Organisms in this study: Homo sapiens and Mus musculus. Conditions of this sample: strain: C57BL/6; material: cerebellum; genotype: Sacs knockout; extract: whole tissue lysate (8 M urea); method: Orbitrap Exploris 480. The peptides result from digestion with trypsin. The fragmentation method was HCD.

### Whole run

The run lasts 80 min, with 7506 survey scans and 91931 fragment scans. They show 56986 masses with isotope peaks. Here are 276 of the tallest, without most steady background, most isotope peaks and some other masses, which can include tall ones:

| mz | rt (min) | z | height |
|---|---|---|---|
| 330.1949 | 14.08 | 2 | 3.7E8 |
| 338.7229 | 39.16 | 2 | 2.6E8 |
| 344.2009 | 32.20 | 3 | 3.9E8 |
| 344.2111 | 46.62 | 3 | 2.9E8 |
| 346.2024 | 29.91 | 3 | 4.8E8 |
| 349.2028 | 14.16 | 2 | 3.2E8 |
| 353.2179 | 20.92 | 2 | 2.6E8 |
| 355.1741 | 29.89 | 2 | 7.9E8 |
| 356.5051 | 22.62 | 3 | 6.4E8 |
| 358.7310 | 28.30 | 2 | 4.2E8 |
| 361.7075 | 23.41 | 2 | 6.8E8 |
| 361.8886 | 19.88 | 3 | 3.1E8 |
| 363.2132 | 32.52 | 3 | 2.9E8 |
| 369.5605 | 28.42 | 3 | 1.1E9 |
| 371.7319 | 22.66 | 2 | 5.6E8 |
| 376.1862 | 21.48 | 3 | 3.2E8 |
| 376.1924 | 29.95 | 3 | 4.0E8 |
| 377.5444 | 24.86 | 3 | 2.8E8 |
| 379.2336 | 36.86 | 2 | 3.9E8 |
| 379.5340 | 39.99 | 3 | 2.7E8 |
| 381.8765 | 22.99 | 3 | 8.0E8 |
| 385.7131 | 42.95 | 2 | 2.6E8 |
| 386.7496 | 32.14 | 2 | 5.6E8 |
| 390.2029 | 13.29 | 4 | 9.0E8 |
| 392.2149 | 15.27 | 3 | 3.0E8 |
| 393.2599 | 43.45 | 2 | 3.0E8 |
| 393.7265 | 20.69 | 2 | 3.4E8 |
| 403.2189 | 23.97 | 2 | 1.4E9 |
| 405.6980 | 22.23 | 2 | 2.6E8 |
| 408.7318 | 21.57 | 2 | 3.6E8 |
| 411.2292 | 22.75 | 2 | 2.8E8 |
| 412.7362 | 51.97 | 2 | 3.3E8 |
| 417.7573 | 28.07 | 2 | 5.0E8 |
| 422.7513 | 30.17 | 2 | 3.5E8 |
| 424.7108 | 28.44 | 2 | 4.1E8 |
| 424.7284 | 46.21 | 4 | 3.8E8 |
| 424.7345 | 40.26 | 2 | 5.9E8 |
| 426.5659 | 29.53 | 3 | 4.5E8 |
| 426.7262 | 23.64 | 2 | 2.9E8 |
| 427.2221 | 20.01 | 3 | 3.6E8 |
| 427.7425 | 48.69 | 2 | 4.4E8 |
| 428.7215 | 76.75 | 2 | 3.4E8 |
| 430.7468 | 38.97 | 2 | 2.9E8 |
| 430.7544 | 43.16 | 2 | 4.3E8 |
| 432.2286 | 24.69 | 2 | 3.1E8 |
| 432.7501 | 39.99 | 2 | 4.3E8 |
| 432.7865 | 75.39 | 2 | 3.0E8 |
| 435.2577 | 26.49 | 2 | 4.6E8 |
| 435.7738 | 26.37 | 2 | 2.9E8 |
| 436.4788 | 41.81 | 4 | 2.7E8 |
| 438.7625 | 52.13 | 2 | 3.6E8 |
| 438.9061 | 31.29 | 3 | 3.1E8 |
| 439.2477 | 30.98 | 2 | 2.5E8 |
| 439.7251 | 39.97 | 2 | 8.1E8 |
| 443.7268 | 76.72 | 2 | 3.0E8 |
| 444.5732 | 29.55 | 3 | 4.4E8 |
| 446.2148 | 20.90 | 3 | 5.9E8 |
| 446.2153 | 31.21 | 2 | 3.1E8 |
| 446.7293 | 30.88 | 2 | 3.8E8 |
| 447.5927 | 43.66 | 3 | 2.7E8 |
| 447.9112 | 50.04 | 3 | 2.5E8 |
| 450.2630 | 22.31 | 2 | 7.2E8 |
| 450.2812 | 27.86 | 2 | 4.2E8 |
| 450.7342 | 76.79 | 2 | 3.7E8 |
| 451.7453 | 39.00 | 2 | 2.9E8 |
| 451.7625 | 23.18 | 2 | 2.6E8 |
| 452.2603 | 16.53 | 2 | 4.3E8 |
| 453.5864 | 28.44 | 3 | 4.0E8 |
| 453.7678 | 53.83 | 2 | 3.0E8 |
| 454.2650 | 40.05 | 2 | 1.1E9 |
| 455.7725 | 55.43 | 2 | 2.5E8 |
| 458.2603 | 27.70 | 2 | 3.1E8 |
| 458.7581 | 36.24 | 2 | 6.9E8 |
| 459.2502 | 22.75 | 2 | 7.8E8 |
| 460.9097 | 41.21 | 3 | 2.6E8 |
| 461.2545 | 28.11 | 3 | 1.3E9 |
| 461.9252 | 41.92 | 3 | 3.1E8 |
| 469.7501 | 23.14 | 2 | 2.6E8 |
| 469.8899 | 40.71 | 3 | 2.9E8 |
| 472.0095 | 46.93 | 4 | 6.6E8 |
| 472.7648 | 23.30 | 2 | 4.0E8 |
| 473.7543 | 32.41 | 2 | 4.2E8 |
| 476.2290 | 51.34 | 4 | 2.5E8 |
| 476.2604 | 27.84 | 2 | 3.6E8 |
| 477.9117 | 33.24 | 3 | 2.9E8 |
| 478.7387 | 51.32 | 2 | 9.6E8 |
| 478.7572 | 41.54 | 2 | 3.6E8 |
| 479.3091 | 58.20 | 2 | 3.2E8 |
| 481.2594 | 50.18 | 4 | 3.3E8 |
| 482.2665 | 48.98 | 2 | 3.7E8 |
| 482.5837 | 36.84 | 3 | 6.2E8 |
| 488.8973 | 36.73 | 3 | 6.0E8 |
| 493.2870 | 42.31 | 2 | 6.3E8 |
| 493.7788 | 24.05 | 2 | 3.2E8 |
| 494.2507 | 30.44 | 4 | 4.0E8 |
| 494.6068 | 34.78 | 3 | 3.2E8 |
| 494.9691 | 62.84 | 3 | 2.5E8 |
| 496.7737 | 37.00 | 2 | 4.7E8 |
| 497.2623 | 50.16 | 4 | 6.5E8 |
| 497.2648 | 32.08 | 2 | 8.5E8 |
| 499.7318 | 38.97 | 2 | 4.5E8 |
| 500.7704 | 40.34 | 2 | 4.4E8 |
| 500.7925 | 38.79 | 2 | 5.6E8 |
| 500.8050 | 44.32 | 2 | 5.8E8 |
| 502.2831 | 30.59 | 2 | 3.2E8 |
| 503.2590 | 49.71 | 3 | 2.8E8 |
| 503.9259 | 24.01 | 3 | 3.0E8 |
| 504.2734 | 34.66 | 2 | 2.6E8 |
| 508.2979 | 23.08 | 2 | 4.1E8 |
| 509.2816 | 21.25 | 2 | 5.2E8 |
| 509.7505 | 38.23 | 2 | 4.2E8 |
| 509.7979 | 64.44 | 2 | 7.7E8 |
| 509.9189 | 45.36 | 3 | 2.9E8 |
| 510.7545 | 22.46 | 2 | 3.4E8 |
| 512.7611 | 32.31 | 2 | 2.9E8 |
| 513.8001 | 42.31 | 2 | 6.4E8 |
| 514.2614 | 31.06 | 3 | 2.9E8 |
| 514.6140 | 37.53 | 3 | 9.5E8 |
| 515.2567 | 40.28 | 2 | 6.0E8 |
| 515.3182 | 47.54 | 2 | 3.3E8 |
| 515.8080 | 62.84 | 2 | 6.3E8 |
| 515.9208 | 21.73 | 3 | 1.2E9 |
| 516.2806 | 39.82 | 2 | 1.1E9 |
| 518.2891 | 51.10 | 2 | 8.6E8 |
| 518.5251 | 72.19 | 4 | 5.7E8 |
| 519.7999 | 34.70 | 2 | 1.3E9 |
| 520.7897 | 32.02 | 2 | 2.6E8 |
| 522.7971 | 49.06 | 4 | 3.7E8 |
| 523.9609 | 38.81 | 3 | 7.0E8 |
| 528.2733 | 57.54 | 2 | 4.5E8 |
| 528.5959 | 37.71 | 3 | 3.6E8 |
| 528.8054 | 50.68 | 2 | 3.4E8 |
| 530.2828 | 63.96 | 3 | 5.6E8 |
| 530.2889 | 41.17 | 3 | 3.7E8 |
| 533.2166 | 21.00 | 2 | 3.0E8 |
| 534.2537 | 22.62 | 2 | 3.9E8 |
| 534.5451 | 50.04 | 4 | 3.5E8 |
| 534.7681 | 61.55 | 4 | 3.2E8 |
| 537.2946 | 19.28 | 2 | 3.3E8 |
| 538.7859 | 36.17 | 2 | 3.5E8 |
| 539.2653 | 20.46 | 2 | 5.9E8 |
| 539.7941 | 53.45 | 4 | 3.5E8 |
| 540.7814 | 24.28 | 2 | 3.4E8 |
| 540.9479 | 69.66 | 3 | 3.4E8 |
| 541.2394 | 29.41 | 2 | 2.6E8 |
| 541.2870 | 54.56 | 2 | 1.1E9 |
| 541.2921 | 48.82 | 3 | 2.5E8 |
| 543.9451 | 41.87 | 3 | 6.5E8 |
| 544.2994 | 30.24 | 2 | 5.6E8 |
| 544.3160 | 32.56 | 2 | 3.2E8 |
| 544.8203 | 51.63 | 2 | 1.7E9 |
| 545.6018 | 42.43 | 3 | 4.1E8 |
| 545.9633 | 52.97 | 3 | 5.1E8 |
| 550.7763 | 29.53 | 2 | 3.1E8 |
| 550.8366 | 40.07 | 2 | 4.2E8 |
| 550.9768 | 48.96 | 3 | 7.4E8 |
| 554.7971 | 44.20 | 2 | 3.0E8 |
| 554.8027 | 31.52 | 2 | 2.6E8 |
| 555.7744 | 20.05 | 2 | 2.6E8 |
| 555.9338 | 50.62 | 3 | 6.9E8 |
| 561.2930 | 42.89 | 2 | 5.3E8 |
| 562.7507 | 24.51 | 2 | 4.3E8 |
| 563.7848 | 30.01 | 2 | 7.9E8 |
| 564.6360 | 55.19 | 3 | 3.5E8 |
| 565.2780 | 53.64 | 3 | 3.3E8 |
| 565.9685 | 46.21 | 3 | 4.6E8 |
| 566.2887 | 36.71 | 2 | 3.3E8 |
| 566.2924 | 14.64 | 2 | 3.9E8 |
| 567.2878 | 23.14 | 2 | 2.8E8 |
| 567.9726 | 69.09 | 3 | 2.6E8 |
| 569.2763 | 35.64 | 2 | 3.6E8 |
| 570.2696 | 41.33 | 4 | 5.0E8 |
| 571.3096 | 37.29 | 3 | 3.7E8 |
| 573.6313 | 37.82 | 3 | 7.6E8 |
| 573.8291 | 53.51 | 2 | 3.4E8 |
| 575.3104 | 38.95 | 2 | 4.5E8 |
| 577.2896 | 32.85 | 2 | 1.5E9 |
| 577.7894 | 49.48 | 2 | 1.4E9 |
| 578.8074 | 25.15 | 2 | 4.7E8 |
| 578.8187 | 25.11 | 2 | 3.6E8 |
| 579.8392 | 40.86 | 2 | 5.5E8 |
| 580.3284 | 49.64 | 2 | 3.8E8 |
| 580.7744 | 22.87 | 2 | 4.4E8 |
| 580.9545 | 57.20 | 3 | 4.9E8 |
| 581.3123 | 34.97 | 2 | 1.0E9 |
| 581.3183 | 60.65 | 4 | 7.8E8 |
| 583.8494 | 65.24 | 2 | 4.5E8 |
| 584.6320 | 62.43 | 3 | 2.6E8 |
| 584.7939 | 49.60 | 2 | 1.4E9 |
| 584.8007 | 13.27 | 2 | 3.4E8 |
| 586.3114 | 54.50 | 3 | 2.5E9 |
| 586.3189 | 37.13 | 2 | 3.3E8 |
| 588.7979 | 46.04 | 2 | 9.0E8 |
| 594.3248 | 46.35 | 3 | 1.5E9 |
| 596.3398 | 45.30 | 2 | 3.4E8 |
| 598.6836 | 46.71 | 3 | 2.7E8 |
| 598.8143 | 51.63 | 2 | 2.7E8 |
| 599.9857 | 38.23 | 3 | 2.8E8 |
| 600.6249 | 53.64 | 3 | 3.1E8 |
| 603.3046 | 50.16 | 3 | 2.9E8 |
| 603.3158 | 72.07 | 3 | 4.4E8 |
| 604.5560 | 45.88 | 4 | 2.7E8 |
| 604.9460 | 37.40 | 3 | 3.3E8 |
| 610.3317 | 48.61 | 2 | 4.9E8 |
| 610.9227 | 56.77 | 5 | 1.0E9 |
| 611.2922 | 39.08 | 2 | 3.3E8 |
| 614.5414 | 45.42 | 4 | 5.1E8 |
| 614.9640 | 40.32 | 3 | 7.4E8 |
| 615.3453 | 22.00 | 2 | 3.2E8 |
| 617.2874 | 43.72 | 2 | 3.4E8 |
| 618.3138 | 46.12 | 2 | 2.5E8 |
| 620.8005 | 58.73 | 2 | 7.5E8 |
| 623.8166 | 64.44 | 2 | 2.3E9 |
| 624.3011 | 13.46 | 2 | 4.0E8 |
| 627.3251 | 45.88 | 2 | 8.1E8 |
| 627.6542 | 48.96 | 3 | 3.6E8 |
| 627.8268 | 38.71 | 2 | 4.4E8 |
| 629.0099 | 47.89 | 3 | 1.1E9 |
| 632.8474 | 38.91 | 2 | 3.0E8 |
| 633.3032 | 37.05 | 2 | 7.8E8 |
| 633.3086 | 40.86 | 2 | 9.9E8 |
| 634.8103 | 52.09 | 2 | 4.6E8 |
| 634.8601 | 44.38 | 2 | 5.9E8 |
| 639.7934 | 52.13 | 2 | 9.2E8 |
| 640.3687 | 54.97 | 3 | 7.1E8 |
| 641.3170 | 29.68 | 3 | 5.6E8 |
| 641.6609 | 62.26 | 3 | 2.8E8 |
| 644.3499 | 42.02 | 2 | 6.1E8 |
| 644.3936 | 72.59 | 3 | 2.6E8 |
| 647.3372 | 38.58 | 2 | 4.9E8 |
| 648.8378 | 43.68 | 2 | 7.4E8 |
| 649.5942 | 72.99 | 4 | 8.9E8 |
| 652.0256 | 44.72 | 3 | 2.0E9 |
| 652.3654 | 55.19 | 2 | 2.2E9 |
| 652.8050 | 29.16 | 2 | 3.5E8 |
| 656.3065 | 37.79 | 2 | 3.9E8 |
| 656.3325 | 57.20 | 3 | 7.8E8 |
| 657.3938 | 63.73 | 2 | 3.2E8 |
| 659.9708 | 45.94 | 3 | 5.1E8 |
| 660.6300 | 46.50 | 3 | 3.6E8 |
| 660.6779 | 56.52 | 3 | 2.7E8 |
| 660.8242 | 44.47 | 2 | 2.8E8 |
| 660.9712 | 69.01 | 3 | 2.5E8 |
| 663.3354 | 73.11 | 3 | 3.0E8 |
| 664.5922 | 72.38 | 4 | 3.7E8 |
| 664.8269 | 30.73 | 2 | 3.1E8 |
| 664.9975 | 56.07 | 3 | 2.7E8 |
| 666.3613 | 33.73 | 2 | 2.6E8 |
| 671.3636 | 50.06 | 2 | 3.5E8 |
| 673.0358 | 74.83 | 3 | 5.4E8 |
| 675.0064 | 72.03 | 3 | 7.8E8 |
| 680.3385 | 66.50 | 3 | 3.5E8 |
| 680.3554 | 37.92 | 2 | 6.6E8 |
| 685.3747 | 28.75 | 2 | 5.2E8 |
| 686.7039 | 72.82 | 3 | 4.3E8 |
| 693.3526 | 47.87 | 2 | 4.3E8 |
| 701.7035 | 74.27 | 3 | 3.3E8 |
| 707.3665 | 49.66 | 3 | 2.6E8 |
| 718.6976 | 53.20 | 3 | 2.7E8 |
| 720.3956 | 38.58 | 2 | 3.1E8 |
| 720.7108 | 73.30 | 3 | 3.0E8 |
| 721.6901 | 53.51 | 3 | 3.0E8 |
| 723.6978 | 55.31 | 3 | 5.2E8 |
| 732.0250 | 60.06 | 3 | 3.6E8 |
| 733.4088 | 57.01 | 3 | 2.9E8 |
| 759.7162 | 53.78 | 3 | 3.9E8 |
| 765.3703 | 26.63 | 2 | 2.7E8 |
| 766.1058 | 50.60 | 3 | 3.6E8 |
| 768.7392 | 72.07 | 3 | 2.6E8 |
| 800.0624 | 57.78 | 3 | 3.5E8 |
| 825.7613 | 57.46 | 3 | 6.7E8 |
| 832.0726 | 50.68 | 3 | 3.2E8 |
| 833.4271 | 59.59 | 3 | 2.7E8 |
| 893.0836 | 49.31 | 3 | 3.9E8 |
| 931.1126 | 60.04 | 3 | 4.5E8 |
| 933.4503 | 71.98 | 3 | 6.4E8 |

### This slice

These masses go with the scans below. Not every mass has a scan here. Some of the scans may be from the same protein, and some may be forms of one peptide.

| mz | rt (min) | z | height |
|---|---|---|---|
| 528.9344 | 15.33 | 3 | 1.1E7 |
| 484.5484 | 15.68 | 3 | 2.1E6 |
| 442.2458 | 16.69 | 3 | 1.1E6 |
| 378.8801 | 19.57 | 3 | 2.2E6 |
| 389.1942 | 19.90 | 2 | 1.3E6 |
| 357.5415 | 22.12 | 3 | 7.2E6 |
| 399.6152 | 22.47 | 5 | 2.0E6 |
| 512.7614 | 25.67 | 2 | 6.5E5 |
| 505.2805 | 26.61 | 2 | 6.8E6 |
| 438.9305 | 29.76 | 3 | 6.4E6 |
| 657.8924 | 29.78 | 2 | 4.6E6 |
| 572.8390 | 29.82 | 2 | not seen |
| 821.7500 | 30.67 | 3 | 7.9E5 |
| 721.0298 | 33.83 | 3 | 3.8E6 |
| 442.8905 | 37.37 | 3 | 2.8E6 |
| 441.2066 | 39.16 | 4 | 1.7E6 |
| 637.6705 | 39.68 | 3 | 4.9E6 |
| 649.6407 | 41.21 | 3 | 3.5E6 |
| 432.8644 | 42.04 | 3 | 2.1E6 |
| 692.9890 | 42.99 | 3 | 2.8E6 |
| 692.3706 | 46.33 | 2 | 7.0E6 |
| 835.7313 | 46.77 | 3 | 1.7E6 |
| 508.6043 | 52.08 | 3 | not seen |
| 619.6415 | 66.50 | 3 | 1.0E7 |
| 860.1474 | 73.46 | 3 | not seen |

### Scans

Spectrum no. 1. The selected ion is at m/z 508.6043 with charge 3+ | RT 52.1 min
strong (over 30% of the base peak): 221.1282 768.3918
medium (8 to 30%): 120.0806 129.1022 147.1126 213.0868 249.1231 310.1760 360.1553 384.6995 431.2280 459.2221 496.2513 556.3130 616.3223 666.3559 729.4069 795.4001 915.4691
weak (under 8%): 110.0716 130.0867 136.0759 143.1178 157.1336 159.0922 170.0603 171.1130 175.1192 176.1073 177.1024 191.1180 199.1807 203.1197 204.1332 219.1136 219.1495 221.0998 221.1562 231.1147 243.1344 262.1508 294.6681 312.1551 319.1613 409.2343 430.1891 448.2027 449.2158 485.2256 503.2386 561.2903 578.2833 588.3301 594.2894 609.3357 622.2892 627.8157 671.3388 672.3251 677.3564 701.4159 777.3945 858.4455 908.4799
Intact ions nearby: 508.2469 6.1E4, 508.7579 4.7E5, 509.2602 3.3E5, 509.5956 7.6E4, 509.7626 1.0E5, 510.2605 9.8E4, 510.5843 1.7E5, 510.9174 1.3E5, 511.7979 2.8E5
Sequence: MRQSILEGLSFSR - 0.99
Protein: Constitutive coactivator of PPAR-gamma-like protein 1 (FAM120A, Q6A0A9)
Peak annotations: F immonium = 120.0806, y1 = 175.1192, y2 = 262.1508, b4-H2O = 485.2256, y4 = 496.2513, b4 = 503.2386, a5 = 588.3301, y5 = 609.3357, b5 = 616.3223, y6 = 666.3559, a6 = 701.4159, b6 = 729.4069, y7-H2O = 777.3945, y7 = 795.4001, b7 = 858.4455, y8 = 908.4799, b8 = 915.4691

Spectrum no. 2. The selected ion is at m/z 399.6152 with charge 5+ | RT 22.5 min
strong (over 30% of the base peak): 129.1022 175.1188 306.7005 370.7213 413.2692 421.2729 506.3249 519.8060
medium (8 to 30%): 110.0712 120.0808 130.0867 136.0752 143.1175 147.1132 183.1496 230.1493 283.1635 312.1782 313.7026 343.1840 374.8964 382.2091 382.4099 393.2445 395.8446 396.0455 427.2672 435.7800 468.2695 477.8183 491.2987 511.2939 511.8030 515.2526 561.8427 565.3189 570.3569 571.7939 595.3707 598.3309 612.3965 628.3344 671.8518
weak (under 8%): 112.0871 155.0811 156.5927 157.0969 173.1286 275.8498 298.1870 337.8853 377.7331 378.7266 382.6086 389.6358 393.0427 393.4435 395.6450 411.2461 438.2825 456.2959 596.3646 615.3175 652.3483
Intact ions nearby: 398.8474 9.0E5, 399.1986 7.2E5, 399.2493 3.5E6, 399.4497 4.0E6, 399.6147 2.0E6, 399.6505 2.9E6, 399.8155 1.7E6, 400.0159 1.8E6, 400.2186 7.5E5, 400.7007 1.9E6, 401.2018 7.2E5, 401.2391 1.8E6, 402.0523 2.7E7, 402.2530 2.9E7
Sequence: SPQHFHRPELLSPGVHR - 0.90
Protein: Actin-binding LIM protein 1 (Ablim1, Q8K4G5)
Peak annotations: H immonium = 110.0712, R-NH3 immonium = 112.0871, F immonium = 120.0808, y2^2+ = 156.5927, a2 = 157.0969, y1 = 175.1188, y5^2+ = 283.1635, y2 = 312.1782, y16^5+ = 382.2091, y16^5+ 13C = 382.4099, y16^5+ 13C2 = 382.6086, y3 = 411.2461, y4 = 468.2695, y5 = 565.3189, b10^2+ = 615.3175, y6 = 652.3483, b11^2+ = 671.8518

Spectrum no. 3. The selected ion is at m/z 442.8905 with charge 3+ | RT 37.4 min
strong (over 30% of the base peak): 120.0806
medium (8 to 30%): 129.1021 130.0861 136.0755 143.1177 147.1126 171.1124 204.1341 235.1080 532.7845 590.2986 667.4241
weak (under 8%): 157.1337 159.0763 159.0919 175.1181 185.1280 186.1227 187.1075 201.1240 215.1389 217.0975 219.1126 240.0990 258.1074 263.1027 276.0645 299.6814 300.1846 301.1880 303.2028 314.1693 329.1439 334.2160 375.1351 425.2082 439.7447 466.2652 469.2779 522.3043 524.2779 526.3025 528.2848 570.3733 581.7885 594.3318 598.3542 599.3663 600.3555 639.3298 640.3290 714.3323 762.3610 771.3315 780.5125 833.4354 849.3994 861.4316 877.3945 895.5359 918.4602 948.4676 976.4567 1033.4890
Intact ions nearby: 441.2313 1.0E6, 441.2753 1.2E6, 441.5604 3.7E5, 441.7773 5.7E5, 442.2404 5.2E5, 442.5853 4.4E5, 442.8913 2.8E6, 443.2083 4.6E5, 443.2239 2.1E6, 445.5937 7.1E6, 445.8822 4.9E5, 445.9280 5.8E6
Sequence: FDWRQQYVGK - 0.99
Protein: ER membrane protein complex subunit 1 (Emc1, Q8C7X2)
Peak annotations: F immonium = 120.0806, y1-H2O = 129.1021, y1-NH3 = 130.0861, Y immonium = 136.0755, y1 = 147.1126, W immonium = 159.0919, y2-H2O = 186.1227, y2-NH3 = 187.1075, y2 = 204.1341, a2 = 235.1080, b2 = 263.1027, y3 = 303.2028, y7^2+ = 439.7447, y4 = 466.2652, y8^2+ = 532.7845, y9-NH3^2+ = 581.7885, y9^2+ = 590.2986

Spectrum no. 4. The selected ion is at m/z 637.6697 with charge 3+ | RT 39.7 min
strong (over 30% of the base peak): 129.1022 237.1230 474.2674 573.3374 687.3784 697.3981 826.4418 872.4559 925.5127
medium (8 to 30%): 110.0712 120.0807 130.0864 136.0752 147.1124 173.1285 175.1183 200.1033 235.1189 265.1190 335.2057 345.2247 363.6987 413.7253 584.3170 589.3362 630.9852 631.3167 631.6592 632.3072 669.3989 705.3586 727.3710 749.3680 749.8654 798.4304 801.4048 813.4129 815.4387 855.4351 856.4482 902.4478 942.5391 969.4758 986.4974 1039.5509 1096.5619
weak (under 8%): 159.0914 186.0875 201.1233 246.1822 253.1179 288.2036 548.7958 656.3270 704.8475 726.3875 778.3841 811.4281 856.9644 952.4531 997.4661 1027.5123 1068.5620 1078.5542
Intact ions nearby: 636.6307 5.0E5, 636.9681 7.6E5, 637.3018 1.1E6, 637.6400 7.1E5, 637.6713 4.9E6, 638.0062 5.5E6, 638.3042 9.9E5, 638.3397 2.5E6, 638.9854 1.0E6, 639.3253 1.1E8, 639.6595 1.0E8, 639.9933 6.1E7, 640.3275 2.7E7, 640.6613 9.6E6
Sequence: AQDRLIEVNGQNVEGLR - 0.99
Protein: Na(+)/H(+) exchange regulatory cofactor NHE-RF2 (Nherf2, Q9JHL1)
Peak annotations: y1 = 175.1183, internal-GQ = 186.0875, b2 = 200.1033, y2 = 288.2036, y3 = 345.2247, b7^2+ = 413.7253, y4 = 474.2674, b10^2+ = 548.7958, y5 = 573.3374, b5 = 584.3170, y6 = 687.3784, b6 = 697.3981, y7 = 815.4387, b7 = 826.4418, y8-NH3 = 855.4351, y15^2+ = 856.4482, y8 = 872.4559, b8 = 925.5127, y9-NH3 = 969.4758, y9 = 986.4974, b9 = 1039.5509, b10-H2O = 1078.5542, b10 = 1096.5619

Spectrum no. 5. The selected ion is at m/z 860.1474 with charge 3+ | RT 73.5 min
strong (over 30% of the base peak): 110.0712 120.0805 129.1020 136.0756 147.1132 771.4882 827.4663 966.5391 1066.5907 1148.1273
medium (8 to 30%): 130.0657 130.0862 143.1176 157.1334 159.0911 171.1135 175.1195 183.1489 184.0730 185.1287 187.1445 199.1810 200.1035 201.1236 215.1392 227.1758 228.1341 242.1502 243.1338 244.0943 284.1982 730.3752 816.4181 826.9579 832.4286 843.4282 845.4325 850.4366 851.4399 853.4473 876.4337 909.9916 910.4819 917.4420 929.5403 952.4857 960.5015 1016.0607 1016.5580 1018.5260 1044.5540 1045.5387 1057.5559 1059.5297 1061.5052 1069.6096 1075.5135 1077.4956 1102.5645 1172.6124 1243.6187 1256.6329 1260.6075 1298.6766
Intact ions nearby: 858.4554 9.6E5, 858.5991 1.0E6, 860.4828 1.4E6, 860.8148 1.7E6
Sequence: LGIYTVLFERLTGADGTPPGFLLK - 0.99
Protein: Mitochondrial 2-oxoglutarate/malate carrier protein (Slc25a11, Q9CR62)
Peak annotations: F immonium = 120.0805, y1-H2O = 129.1020, y1-NH3 = 130.0862, Y immonium = 136.0756, a2 = 143.1176, y1 = 147.1132, b2 = 171.1135, y3^2+ = 187.1445, internal-LL-CO = 199.1810, internal-TV = 201.1236, internal-LT = 215.1392, internal-LL = 227.1758, internal-GAD = 244.0943, b3 = 284.1982, y7 = 771.4882, y16-H2O^2+ = 827.4663, b16-NH3^2+ = 845.4325, y17^2+ = 909.9916, y9 = 929.5403, y18^2+ = 966.5391, y19^2+ = 1016.0607, y19^2+ 13C = 1016.5580, y20^2+ = 1066.5907, y21^2+ = 1148.1273, y13-NH3 = 1256.6329

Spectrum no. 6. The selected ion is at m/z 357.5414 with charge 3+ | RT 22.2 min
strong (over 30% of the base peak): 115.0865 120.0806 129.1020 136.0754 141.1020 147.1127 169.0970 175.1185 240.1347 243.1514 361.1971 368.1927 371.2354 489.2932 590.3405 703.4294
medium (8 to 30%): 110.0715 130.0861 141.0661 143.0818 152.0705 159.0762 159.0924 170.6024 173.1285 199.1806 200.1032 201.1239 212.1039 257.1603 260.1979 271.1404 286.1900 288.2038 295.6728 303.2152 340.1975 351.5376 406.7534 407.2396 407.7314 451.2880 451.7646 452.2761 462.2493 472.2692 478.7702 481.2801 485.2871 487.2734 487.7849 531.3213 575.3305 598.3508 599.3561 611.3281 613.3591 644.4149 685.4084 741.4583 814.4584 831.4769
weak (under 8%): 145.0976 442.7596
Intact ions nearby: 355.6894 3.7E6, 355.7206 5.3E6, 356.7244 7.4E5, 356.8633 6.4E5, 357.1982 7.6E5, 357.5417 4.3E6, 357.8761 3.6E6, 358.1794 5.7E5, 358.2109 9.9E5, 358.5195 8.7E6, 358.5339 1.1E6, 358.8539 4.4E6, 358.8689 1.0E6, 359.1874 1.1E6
Sequence: PAAQLTWRK - 0.99
Protein: Cell adhesion molecule 3 (Cadm3, Q99N28)
Peak annotations: internal-AA-CO = 115.0865, y1-H2O = 129.1020, y1-NH3 = 130.0861, a2 = 141.1020, internal-AA = 143.0818, y1 = 147.1127, W immonium = 159.0924, b2 = 169.0970, internal-AQ = 200.1032, b3 = 240.1347, internal-AAQ = 271.1404, y2-NH3 = 286.1900, y4^2+ = 295.6728, y2 = 303.2152, a4 = 340.1975, precursor-H2O^3+ = 351.5376, b4 = 368.1927, y6-H2O^2+ = 407.2396, y6-NH3^2+ = 407.7314, y7-H2O^2+ = 442.7596, y7^2+ = 451.7646, y3-NH3 = 472.2692, y8-NH3^2+ = 478.7702, b5 = 481.2801, y3 = 489.2932, y4 = 590.3405, y5-H2O = 685.4084, y5 = 703.4294, y6-NH3 = 814.4584, y6 = 831.4769

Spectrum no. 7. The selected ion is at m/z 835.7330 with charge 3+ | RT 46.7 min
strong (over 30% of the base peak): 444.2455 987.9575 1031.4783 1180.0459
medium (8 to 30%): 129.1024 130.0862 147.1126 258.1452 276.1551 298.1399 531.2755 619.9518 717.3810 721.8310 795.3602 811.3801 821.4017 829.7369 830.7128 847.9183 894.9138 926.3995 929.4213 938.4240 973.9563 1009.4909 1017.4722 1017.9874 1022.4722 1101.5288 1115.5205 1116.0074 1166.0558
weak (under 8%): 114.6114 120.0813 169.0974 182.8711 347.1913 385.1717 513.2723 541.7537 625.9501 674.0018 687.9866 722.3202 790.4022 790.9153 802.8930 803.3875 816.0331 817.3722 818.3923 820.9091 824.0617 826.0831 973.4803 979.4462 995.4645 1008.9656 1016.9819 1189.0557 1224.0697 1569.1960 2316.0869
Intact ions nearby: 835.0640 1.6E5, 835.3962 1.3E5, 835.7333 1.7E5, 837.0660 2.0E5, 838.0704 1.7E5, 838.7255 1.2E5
Sequence: RYFGGTEDRLSC(cam)FAQSVSPAEK - 0.99
Protein: Fascin (Fscn1, Q61553)
Peak annotations: F immonium = 120.0813, y1-H2O = 129.1024, y1-NH3 = 130.0862, y1 = 147.1126, internal-PA = 169.0974, y2-H2O = 258.1452, y2 = 276.1551, internal-PAE = 298.1399, y3 = 347.1913, internal-SPAE = 385.1717, y4 = 444.2455, y5-H2O = 513.2723, y5 = 531.2755, b9^2+ = 541.7537, y7 = 717.3810, b12^2+ = 721.8310, y14^2+ = 790.4022, b13^2+ = 795.3602, b7 = 811.3801, precursor-H2O^3+ = 829.7369, y15^2+ = 847.9183, b15^2+ = 894.9138, b8 = 926.3995, b16-H2O^2+ = 929.4213, b16^2+ = 938.4240, b17-NH3^2+ = 979.4462, b17^2+ = 987.9575, b18-H2O^2+ = 1022.4722, b18^2+ = 1031.4783, b20^2+ = 1115.5205, y21-H2O^2+ = 1166.0558, b21^2+ = 1180.0459

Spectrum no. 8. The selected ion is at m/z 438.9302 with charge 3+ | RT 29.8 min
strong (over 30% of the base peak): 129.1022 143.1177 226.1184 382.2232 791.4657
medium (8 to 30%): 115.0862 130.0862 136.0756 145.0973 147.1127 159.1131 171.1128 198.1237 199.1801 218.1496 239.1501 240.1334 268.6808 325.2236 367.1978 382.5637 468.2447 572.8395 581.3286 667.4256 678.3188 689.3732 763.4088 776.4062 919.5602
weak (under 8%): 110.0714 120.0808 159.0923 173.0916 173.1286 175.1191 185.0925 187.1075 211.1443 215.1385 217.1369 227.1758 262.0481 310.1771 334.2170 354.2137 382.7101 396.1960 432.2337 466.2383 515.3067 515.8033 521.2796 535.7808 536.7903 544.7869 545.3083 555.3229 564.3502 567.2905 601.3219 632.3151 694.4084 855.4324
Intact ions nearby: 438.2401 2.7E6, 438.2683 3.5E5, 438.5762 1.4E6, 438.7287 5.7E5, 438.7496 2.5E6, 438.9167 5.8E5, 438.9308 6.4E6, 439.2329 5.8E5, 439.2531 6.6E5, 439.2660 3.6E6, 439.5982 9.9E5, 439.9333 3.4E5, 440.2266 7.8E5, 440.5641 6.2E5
Sequence: GIPQKPIITGYK - 0.99
Protein: Cell adhesion molecule 3 (Cadm3, Q99N28)
Peak annotations: y1-H2O = 129.1022, y1-NH3 = 130.0862, Y immonium = 136.0756, a2 = 143.1177, y1 = 147.1127, b2 = 171.1128, y2 = 310.1771, internal-PQK = 354.2137, y3 = 367.1978, y4 = 468.2447, y9-H2O^2+ = 515.3067, y9-NH3^2+ = 515.8033, internal-PQKPI = 564.3502, y10^2+ = 572.8395, y5 = 581.3286, y6 = 694.4084, y7 = 791.4657, y8 = 919.5602

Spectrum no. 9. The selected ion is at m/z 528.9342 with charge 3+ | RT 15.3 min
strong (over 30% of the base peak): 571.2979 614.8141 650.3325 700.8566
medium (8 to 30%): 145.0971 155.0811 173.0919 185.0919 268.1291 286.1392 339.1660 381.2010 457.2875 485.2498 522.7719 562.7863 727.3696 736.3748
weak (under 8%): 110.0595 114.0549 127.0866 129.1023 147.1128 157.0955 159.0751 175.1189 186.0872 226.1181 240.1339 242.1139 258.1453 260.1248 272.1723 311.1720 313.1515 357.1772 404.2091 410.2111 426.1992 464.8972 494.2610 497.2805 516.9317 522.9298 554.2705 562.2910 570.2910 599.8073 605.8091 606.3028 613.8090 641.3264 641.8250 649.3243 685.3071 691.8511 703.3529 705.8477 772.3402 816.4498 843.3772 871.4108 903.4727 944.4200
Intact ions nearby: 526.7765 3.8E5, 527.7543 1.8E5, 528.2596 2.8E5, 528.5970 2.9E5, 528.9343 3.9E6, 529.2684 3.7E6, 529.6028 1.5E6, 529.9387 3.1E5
Sequence: (ac)-AATASPGAGRMDGKPR - 0.99
Protein: Mitochondrial 2-oxoglutarate/malate carrier protein (Slc25a11, Q9CR62)
Peak annotations: b1 = 114.0549, internal-PG-CO = 127.0866, internal-AT-CO = 145.0971, internal-PG = 155.0811, a2 = 157.0955, internal-AS = 159.0751, internal-AT = 173.0919, y1 = 175.1189, b2 = 185.0919, internal-GAG = 186.0872, internal-PGA = 226.1181, internal-SPG = 242.1139, a3 = 258.1453, internal-TAS = 260.1248, b3-H2O = 268.1291, y2 = 272.1723, b3 = 286.1392, internal-ASPG = 313.1515, b4-H2O = 339.1660, b4 = 357.1772, b5-H2O = 426.1992, y4 = 457.2875, y9^2+ = 494.2610, y10^2+ = 522.7719, precursor-H2O^3+ = 522.9298, y11-H2O^2+ = 562.2910, y11-NH3^2+ = 562.7863, y11^2+ = 571.2979, y12-H2O^2+ = 605.8091, y12-NH3^2+ = 606.3028, y12^2+ = 614.8141, y13-H2O^2+ = 641.3264, y13-NH3^2+ = 641.8250, y13^2+ = 650.3325, y14-H2O^2+ = 691.8511, y14^2+ = 700.8566, y6 = 703.3529, b15^2+ = 705.8477, y15-H2O^2+ = 727.3696, y15^2+ = 736.3748

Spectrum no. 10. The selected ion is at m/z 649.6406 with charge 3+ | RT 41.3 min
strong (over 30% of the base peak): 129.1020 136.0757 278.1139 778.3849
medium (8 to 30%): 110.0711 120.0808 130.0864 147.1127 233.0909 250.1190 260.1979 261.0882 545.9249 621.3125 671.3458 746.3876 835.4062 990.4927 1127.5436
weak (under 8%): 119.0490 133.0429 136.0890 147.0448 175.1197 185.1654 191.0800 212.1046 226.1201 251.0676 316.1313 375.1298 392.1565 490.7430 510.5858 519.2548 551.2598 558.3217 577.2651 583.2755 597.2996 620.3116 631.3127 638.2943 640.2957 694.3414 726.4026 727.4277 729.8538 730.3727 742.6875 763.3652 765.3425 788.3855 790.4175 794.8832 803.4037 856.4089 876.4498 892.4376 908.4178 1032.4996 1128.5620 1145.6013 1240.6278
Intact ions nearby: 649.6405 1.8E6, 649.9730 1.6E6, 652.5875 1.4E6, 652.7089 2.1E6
Sequence: YNNPAM(ox)LHNIDQEMLK - 0.99
Protein: COP9 signalosome complex subunit 3 (Cops3, O88543)
Peak annotations: H immonium = 110.0711, y1-H2O = 129.1020, y1-NH3 = 130.0864, Y immonium = 136.0757, y1 = 147.1127, internal-NP = 212.1046, a2 = 250.1190, y2 = 260.1979, b2-NH3 = 261.0882, b2 = 278.1139, internal-PAM(ox) = 316.1313, b3-NH3 = 375.1298, b3 = 392.1565, y13^3+ = 519.2548, y5-NH3 = 631.3127, y11^2+ = 694.3414, y12^2+ = 729.8538, y13-CH4SO^2+ = 746.3876, y6 = 763.3652, y13^2+ = 778.3849, y14-CH4SO^2+ = 803.4037, y14^2+ = 835.4062, y7 = 876.4498, y8 = 990.4927, y9 = 1127.5436, y10 = 1240.6278

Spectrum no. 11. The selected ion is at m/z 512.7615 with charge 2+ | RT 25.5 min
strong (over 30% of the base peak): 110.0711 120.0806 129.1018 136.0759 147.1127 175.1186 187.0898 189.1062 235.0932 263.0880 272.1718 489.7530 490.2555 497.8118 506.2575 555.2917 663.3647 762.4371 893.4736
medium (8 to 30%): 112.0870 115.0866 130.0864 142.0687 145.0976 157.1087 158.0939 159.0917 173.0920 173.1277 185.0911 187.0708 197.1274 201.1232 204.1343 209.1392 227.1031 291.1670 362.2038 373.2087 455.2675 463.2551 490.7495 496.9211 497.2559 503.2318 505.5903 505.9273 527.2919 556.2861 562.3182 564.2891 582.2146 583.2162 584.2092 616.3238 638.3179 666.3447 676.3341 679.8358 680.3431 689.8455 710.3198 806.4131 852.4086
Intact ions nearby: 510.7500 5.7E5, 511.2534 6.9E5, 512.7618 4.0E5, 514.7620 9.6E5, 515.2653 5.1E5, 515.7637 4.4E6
Sequence: MMVTVTASGK - 0.99
Protein: ER membrane protein complex subunit 1 (Emc1, Q8C7X2)
Peak annotations: y1-H2O = 129.1018, y1-NH3 = 130.0864, y1 = 147.1127, y2 = 204.1343, a2 = 235.0932, b2 = 263.0880, y3 = 291.1670, y4 = 362.2038, y8-NH3^2+ = 373.2087, y5 = 463.2551, y6 = 562.3182, y7 = 663.3647, y8 = 762.4371, y9 = 893.4736

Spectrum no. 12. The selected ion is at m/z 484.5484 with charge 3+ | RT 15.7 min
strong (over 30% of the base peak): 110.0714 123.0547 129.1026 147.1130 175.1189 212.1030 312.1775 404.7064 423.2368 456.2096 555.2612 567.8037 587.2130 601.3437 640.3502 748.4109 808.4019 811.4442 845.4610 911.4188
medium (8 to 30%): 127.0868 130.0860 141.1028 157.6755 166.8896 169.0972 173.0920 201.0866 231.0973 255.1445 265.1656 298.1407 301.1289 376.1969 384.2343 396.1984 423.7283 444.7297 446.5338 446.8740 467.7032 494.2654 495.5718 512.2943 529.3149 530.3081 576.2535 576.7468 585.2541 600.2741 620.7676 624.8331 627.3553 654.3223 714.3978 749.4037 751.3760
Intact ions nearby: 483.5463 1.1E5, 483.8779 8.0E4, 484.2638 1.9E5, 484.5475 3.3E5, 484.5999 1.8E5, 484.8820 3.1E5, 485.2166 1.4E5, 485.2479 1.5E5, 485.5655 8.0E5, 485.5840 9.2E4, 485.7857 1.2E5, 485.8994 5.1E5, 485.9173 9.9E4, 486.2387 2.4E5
Sequence: GGPAEECGPVNEHR - 0.99
Protein: Metabotropic glutamate receptor 2 (Grm2, Q14BI2)
Peak annotations: H immonium = 110.0714, y1 = 175.1189, b3 = 212.1030, internal-PAE = 298.1407, y2 = 312.1775, y6^2+ = 376.1969, y7-NH3^2+ = 396.1984, y7^2+ = 404.7064, y12^3+ = 446.5338, y8^2+ = 456.2096, y4 = 555.2612, y10-H2O^2+ = 576.2535, y10-NH3^2+ = 576.7468, y10^2+ = 585.2541, internal-PAEECG = 587.2130, y11^2+ = 620.7676, y5 = 654.3223, y6 = 751.3760, y7 = 808.4019, y8 = 911.4188

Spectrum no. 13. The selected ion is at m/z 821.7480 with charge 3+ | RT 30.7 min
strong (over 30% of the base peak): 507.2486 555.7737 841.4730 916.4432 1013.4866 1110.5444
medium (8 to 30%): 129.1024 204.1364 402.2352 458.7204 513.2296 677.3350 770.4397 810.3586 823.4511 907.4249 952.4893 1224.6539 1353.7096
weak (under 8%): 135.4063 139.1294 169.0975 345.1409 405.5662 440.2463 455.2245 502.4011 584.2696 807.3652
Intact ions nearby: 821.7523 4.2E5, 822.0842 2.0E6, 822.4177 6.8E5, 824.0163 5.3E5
Sequence: SSKVPSALAPASQEPPPAASAEADGK - 0.90
Protein: Dynamin-1-like protein (Dnm1l, Q8K1M6)
Peak annotations: y1-H2O = 129.1024, internal-AP = 169.0975, y2 = 204.1364, internal-SQE = 345.1409, b4 = 402.2352, y10^2+ = 458.7204, y11^2+ = 507.2486, internal-PASQE = 513.2296, y12^2+ = 555.7737, b8 = 770.4397, b9 = 841.4730, y10 = 916.4432, y11 = 1013.4866, y12 = 1110.5444, b13 = 1224.6539, b14 = 1353.7096

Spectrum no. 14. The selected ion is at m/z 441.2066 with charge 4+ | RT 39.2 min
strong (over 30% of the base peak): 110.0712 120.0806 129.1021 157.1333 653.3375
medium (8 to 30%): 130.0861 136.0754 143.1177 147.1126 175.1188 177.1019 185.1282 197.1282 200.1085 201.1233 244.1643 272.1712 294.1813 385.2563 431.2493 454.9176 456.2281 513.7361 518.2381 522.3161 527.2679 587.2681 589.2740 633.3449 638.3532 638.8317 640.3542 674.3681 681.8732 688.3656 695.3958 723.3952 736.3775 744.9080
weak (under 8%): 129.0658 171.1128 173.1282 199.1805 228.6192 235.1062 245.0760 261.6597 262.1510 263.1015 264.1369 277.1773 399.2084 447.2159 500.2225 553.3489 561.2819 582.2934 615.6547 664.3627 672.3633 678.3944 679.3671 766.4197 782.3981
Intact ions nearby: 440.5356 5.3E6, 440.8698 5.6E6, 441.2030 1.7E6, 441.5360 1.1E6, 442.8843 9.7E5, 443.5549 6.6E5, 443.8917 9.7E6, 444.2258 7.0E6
Sequence: MRETAFDEEMHLPR - 0.99
Protein: G-protein coupled receptor family C group 5 member B (Gprc5b, Q923Z0)
Peak annotations: H immonium = 110.0712, F immonium = 120.0806, y1 = 175.1188, y4^2+ = 261.6597, y2 = 272.1712, y3 = 385.2563, y7-H2O^2+ = 447.2159, y7^2+ = 456.2281, b4-H2O = 500.2225, y8^2+ = 513.7361, b4 = 518.2381, y4 = 522.3161, a5 = 561.2819, y9^2+ = 587.2681, b5 = 589.2740, y6 = 782.3981

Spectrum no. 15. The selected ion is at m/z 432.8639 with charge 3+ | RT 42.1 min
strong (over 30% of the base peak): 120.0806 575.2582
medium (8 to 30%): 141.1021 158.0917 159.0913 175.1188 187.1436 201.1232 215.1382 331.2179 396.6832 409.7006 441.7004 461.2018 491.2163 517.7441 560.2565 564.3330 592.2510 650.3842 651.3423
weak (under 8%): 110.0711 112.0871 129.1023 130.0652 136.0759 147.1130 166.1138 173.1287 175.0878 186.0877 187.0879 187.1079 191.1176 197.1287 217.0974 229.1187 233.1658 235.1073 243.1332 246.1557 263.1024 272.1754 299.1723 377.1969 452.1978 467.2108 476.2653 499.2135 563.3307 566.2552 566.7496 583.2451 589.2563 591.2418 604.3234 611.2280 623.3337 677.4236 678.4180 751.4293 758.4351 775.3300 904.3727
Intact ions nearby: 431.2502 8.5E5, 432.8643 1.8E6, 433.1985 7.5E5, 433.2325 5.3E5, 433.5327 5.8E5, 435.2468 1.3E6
Sequence: FDIEWC(cam)DRR - 0.99
Protein: Fascin (Fscn1, Q61553)
Peak annotations: R-NH3 immonium = 112.0871, F immonium = 120.0806, y1-NH3 = 158.0917, W immonium = 159.0913, y2^2+ = 166.1138, y1 = 175.1188, internal-DI-CO = 201.1232, internal-IE-CO = 215.1382, internal-DI = 229.1187, a2 = 235.1073, internal-IE = 243.1332, b2 = 263.1024, y2 = 331.2179, y5^2+ = 396.6832, y6-H2O^2+ = 452.1978, y6^2+ = 461.2018, y7^2+ = 517.7441, y8-H2O^2+ = 566.2552, y8-NH3^2+ = 566.7496, y8^2+ = 575.2582, y4-NH3 = 589.2563, y5-NH3 = 775.3300, y6-NH3 = 904.3727

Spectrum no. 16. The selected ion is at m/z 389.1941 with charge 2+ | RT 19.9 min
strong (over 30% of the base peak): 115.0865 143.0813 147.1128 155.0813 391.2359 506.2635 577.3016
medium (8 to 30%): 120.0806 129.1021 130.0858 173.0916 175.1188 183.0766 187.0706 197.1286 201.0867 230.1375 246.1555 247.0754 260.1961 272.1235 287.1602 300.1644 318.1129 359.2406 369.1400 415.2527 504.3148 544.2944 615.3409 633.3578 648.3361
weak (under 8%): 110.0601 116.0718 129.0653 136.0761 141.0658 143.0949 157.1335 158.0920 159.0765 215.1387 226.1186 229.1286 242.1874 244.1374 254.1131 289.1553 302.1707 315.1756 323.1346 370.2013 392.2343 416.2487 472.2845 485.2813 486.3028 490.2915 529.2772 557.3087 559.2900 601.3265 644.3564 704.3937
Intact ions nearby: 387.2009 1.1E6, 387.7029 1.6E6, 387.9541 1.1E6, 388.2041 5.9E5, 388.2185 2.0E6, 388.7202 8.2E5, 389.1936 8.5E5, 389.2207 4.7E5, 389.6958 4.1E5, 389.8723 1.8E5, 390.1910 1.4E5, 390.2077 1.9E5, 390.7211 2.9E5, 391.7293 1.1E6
Sequence: EAADMLK - 0.99
Protein: Dynamin-1-like protein (Dnm1l, Q8K1M6)
Peak annotations: y1-H2O = 129.1021, y1-NH3 = 130.0858, y1 = 147.1128, a2 = 173.0916, b2-H2O = 183.0766, b2 = 201.0867, y2-H2O = 242.1874, b3-H2O = 254.1131, y2 = 260.1961, b3 = 272.1235, y5^2+ = 289.1553, internal-ADM = 318.1129, b4-H2O = 369.1400, y3 = 391.2359, y4 = 506.2635, y5-H2O = 559.2900, y5 = 577.3016, y6 = 648.3361

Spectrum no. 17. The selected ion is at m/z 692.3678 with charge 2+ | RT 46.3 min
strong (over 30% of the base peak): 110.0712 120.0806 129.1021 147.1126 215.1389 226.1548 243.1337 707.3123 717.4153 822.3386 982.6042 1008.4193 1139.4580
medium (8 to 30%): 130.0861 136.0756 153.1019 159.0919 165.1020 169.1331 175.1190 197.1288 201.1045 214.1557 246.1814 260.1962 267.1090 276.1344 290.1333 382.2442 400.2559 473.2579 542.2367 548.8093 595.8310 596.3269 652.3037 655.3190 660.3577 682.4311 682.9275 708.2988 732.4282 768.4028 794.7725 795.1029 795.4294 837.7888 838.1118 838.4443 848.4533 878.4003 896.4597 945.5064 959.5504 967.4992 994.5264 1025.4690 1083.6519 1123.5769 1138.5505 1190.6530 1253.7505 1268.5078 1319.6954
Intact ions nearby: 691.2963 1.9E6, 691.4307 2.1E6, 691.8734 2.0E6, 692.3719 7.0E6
Sequence: DTAHNLPEFIVK - 0.99
Protein: Plexin-B2 (Plxnb2, B2RXS4)
Peak annotations: H immonium = 110.0712, F immonium = 120.0806, y1-H2O = 129.1021, y1-NH3 = 130.0861, y1 = 147.1126, y2 = 246.1814, y9^2+ = 548.8093, b6 = 652.3037, y6 = 732.4282, b8 = 878.4003, y8 = 959.5504, b9 = 1025.4690, b10 = 1138.5505

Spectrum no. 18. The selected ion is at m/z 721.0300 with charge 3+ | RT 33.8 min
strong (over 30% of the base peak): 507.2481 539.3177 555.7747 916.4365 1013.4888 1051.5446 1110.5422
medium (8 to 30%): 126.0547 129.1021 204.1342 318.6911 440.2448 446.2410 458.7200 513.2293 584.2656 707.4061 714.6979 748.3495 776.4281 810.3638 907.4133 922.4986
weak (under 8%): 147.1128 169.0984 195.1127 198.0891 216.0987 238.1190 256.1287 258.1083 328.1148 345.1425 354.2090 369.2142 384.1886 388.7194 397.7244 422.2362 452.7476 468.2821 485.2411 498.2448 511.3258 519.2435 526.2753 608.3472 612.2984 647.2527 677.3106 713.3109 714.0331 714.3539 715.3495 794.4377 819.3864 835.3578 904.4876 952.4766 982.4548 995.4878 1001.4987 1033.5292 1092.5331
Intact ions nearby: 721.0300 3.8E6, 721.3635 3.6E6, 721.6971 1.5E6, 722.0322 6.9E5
Against scan 13, the neutral mass is about 302.15 Da lighter. Shared peaks include scan 13's y2, y10, y10^2+, y11, y11^2+, y12 and y12^2+. Moved by the same mass: scan 13's b8 to 468.2821 (b5 here), b9 to 539.3177 (b6 here), b13 to 922.4986 (b10 here), b14 to 1051.5446 (b11 here).
Sequence: VPSALAPASQEPPPAASAEADGK - 0.90; alternatively PVSALAPASQEPPPAASAEADGK - 0.10
Two adjacent residues could be the other way round.
Protein: Dynamin-1-like protein (Dnm1l, Q8K1M6)
Peak annotations for the leading candidate: y1-H2O = 129.1021, y1 = 147.1128, internal-AP = 169.0984, internal-PP = 195.1127, internal-SQ-H2O = 198.0891, y2 = 204.1342, internal-SQ = 216.0987, internal-PSA-H2O = 238.1190, internal-PSA = 256.1287, internal-QE = 258.1083, internal-SQE = 345.1425, internal-PSAL = 369.2142, internal-PASQ = 384.1886, y10^2+ = 458.7200, b5 = 468.2821, y11-H2O^2+ = 498.2448, y11^2+ = 507.2481, a6 = 511.3258, internal-PASQE = 513.2293, y5 = 519.2435, b6 = 539.3177, y12^2+ = 555.7747, y7 = 677.3106, b8 = 707.4061, precursor-NH3^3+ = 715.3495, y8 = 748.3495, b9-H2O = 776.4281, b9 = 794.4377, y9 = 819.3864, b10-H2O = 904.4876, y10 = 916.4365, b10 = 922.4986, y11-H2O = 995.4878, y11 = 1013.4888, b11-H2O = 1033.5292, b11 = 1051.5446, y12-H2O = 1092.5331, y12 = 1110.5422

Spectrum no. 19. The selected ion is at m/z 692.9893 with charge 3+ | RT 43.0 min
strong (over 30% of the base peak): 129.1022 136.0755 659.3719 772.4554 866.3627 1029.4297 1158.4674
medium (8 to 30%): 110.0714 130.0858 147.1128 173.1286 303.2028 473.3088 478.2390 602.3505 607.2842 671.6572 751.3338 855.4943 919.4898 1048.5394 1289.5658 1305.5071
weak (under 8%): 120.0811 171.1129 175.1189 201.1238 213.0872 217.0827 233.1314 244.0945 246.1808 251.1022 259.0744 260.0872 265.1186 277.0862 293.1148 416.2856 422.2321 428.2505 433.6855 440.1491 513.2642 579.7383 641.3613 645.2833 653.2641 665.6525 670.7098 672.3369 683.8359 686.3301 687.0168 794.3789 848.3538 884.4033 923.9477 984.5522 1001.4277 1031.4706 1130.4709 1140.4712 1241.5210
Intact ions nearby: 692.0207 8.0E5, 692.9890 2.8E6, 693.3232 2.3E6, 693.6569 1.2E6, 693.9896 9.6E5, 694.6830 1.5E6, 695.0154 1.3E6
Sequence: RTGYESGDYEM(ox)LGEGLGVK - 0.99
Protein: Dynactin subunit 2 (Dctn2, Q99KJ8)
Peak annotations: y1-H2O = 129.1022, y1-NH3 = 130.0858, Y immonium = 136.0755, y1 = 147.1128, internal-LG = 171.1129, internal-ES = 217.0827, internal-GEG = 244.0945, y2 = 246.1808, internal-EM(ox)-H2O = 259.0744, internal-SGD = 260.0872, internal-YE-CO = 265.1186, internal-EM(ox) = 277.0862, internal-YE = 293.1148, y3 = 303.2028, y4 = 416.2856, b8^2+ = 433.6855, internal-YEM(ox) = 440.1491, y5 = 473.3088, b4 = 478.2390, b10^2+ = 579.7383, y6 = 602.3505, b5 = 607.2842, y7-H2O = 641.3613, y7 = 659.3719, precursor-CH4SO^3+ = 671.6572, b7 = 751.3338, y8 = 772.4554, b8-H2O = 848.3538, y9-CH4SO = 855.4943, b8 = 866.3627, y9 = 919.4898, a9 = 1001.4277, b9 = 1029.4297, y10 = 1048.5394, a10 = 1130.4709, b10-H2O = 1140.4712, b10 = 1158.4674, b11 = 1305.5071

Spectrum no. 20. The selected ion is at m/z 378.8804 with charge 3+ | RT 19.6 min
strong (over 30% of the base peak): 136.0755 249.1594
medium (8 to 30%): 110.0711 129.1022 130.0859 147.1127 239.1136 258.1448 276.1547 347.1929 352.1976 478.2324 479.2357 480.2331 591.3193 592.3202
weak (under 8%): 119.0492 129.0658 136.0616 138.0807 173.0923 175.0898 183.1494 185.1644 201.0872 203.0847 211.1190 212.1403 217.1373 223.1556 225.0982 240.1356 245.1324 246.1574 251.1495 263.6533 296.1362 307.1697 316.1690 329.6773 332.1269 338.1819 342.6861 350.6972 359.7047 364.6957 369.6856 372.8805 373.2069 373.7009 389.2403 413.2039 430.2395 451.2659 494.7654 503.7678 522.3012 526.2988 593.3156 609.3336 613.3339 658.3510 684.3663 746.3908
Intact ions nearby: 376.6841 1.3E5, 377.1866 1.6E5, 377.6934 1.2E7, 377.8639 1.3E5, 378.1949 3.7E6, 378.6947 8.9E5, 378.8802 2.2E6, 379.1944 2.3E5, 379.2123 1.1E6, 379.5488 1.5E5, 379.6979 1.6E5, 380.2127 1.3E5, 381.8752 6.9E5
Sequence: unassigned

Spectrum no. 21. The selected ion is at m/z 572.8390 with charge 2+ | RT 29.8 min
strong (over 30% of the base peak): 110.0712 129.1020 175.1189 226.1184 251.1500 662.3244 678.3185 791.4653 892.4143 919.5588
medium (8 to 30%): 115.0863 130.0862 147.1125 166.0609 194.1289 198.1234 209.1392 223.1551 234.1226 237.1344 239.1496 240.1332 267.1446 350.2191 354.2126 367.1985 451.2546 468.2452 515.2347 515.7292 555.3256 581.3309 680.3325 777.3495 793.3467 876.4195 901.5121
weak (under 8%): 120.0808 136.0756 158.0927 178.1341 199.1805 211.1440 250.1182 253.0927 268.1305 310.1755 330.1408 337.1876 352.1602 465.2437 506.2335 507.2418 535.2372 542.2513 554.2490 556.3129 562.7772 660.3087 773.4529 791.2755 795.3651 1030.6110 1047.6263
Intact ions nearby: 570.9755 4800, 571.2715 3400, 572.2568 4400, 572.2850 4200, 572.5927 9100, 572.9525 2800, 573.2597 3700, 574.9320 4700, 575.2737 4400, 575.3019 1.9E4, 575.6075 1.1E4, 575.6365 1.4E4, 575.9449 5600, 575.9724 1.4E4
Against scan 8, this peptide measures about 170.11 Da lighter. Shared peaks include scan 8's y1, y2, y3, y4, y5, y7 and y8.
Sequence: PQKPIITGYK - 0.99
Protein: Cell adhesion molecule 3 (Cadm3, Q99N28)
Peak annotations: y1-H2O = 129.1020, y1-NH3 = 130.0862, Y immonium = 136.0756, y1 = 147.1125, a2 = 198.1234, b2 = 226.1184, y2 = 310.1755, b3-NH3 = 337.1876, b3 = 354.2126, y3 = 367.1985, y4 = 468.2452, y5 = 581.3309, y7-H2O = 773.4529, y7 = 791.4653, y8 = 919.5588, y9 = 1047.6263

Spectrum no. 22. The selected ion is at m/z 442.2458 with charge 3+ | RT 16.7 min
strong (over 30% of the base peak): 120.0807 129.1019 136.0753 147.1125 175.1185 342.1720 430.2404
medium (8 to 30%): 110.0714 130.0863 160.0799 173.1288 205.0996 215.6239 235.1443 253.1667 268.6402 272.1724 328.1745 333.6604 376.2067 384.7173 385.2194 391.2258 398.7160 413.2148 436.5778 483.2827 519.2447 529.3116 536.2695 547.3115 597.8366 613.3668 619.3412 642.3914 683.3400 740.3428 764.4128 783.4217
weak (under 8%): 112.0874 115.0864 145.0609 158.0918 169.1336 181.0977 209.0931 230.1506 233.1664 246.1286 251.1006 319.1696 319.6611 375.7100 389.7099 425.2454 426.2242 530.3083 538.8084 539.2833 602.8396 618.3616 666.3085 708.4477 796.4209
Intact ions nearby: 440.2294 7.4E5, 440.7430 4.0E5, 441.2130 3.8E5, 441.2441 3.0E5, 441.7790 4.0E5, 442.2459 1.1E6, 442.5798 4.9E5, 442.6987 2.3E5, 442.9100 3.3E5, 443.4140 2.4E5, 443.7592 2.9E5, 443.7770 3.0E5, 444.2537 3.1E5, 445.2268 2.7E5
Sequence: QNRHFIVPASR - 0.99
Protein: Centromere protein V (Cenpv, Q9CXS4)
Peak annotations: H immonium = 110.0714, R-NH3 immonium = 112.0874, F immonium = 120.0807, y1-NH3 = 158.0918, y1 = 175.1185, y4^2+ = 215.6239, b4^2+ = 268.6402, b5-NH3^2+ = 333.6604, b5^2+ = 342.1720, b6-H2O^2+ = 389.7099, b6^2+ = 398.7160, y4-NH3 = 413.2148, y4 = 430.2404, b4-NH3 = 519.2447, y5 = 529.3116, b4 = 536.2695, y6 = 642.3914, b5-NH3 = 666.3085, b5 = 683.3400, b6 = 796.4209

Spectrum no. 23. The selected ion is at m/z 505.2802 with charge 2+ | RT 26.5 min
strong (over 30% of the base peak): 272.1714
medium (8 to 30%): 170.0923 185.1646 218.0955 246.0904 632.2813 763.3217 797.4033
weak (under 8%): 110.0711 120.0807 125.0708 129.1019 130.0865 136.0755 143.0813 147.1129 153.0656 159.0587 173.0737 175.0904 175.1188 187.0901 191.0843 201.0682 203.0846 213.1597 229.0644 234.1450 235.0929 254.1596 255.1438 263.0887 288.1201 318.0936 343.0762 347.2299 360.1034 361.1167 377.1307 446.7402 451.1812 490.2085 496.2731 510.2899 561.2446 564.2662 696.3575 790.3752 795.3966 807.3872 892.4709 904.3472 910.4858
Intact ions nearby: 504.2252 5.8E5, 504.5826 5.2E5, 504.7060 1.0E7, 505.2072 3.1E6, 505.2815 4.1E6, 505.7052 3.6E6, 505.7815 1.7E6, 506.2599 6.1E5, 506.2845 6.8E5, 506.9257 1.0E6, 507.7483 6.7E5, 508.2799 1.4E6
Sequence: VLTGEYISK - 0.99
Protein: Actin-binding LIM protein 1 (Ablim1, Q8K4G5)
Peak annotations: y1-H2O = 129.1019, y1-NH3 = 130.0865, Y immonium = 136.0755, y1 = 147.1129, a2 = 185.1646, b2 = 213.1597, y2 = 234.1450, y3 = 347.2299, y8-H2O^2+ = 446.7402, precursor-H2O^2+ = 496.2731, y4 = 510.2899, y6 = 696.3575, y7 = 797.4033, y8-H2O = 892.4709, y8 = 910.4858

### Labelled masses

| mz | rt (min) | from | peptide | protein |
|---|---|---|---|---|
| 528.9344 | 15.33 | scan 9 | (ac)-AATASPGAGRMDGKPR | Slc25a11 |
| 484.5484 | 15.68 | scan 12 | GGPAEECGPVNEHR | Grm2 |
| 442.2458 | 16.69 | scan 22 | QNRHFIVPASR | Cenpv |
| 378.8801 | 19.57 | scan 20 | not assigned | - |
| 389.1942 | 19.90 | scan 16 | EAADMLK | Dnm1l |
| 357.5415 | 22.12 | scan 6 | PAAQLTWRK | Cadm3 |
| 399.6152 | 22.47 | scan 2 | SPQHFHRPELLSPGVHR | Ablim1 |
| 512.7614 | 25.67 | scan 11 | MMVTVTASGK | Emc1 |
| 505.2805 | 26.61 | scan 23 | VLTGEYISK | Ablim1 |
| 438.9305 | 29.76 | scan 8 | GIPQKPIITGYK | Cadm3 |
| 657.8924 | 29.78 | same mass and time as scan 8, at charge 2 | GIPQKPIITGYK | Cadm3 |
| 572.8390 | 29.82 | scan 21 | PQKPIITGYK | Cadm3 |
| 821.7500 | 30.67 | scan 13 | SSKVPSALAPASQEPPPAASAEADGK | Dnm1l |
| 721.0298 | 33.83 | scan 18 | VPSALAPASQEPPPAASAEADGK | Dnm1l |
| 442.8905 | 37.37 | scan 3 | FDWRQQYVGK | Emc1 |
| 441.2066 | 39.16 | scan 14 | MRETAFDEEMHLPR | Gprc5b |
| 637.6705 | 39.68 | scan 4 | AQDRLIEVNGQNVEGLR | Nherf2 |
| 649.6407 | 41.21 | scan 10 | YNNPAM(ox)LHNIDQEMLK | Cops3 |
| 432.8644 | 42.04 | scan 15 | FDIEWC(cam)DRR | Fscn1 |
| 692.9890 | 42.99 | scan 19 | RTGYESGDYEM(ox)LGEGLGVK | Dctn2 |
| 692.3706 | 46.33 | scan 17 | DTAHNLPEFIVK | Plxnb2 |
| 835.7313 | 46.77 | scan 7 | RYFGGTEDRLSC(cam)FAQSVSPAEK | Fscn1 |
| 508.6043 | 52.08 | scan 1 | MRQSILEGLSFSR | FAM120A |
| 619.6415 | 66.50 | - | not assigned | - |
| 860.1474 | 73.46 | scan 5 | LGIYTVLFERLTGADGTPPGFLLK | Slc25a11 |

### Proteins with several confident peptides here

- Scans 2 and 23: 2 peptides of Actin-binding LIM protein 1 (Ablim1, Q8K4G5). These scans cover residues 259-267 and 517-533 of its 861 residues.
- Scans 3 and 11: 2 peptides of ER membrane protein complex subunit 1 (Emc1, Q8C7X2). These scans cover residues 31-40 and 539-548 of its 997 residues.
- Scans 5 and 9: 2 peptides of Mitochondrial 2-oxoglutarate/malate carrier protein (Slc25a11, Q9CR62). These scans cover residues 2-17 and 99-122 of its 314 residues.
- Scans 6, 8 and 21: 3 peptides of Cell adhesion molecule 3 (Cadm3, Q99N28). These scans cover residues 126-137 and 157-165 of its 396 residues.
- Scans 7 and 15: 2 peptides of Fascin (Fscn1, Q61553). These scans cover residues 110-131 and 336-344 of its 493 residues.
- Scans 13, 16 and 18: 3 peptides of Dynamin-1-like protein (Dnm1l, Q8K1M6). These scans cover residues 533-558 and 712-718 of its 736 residues.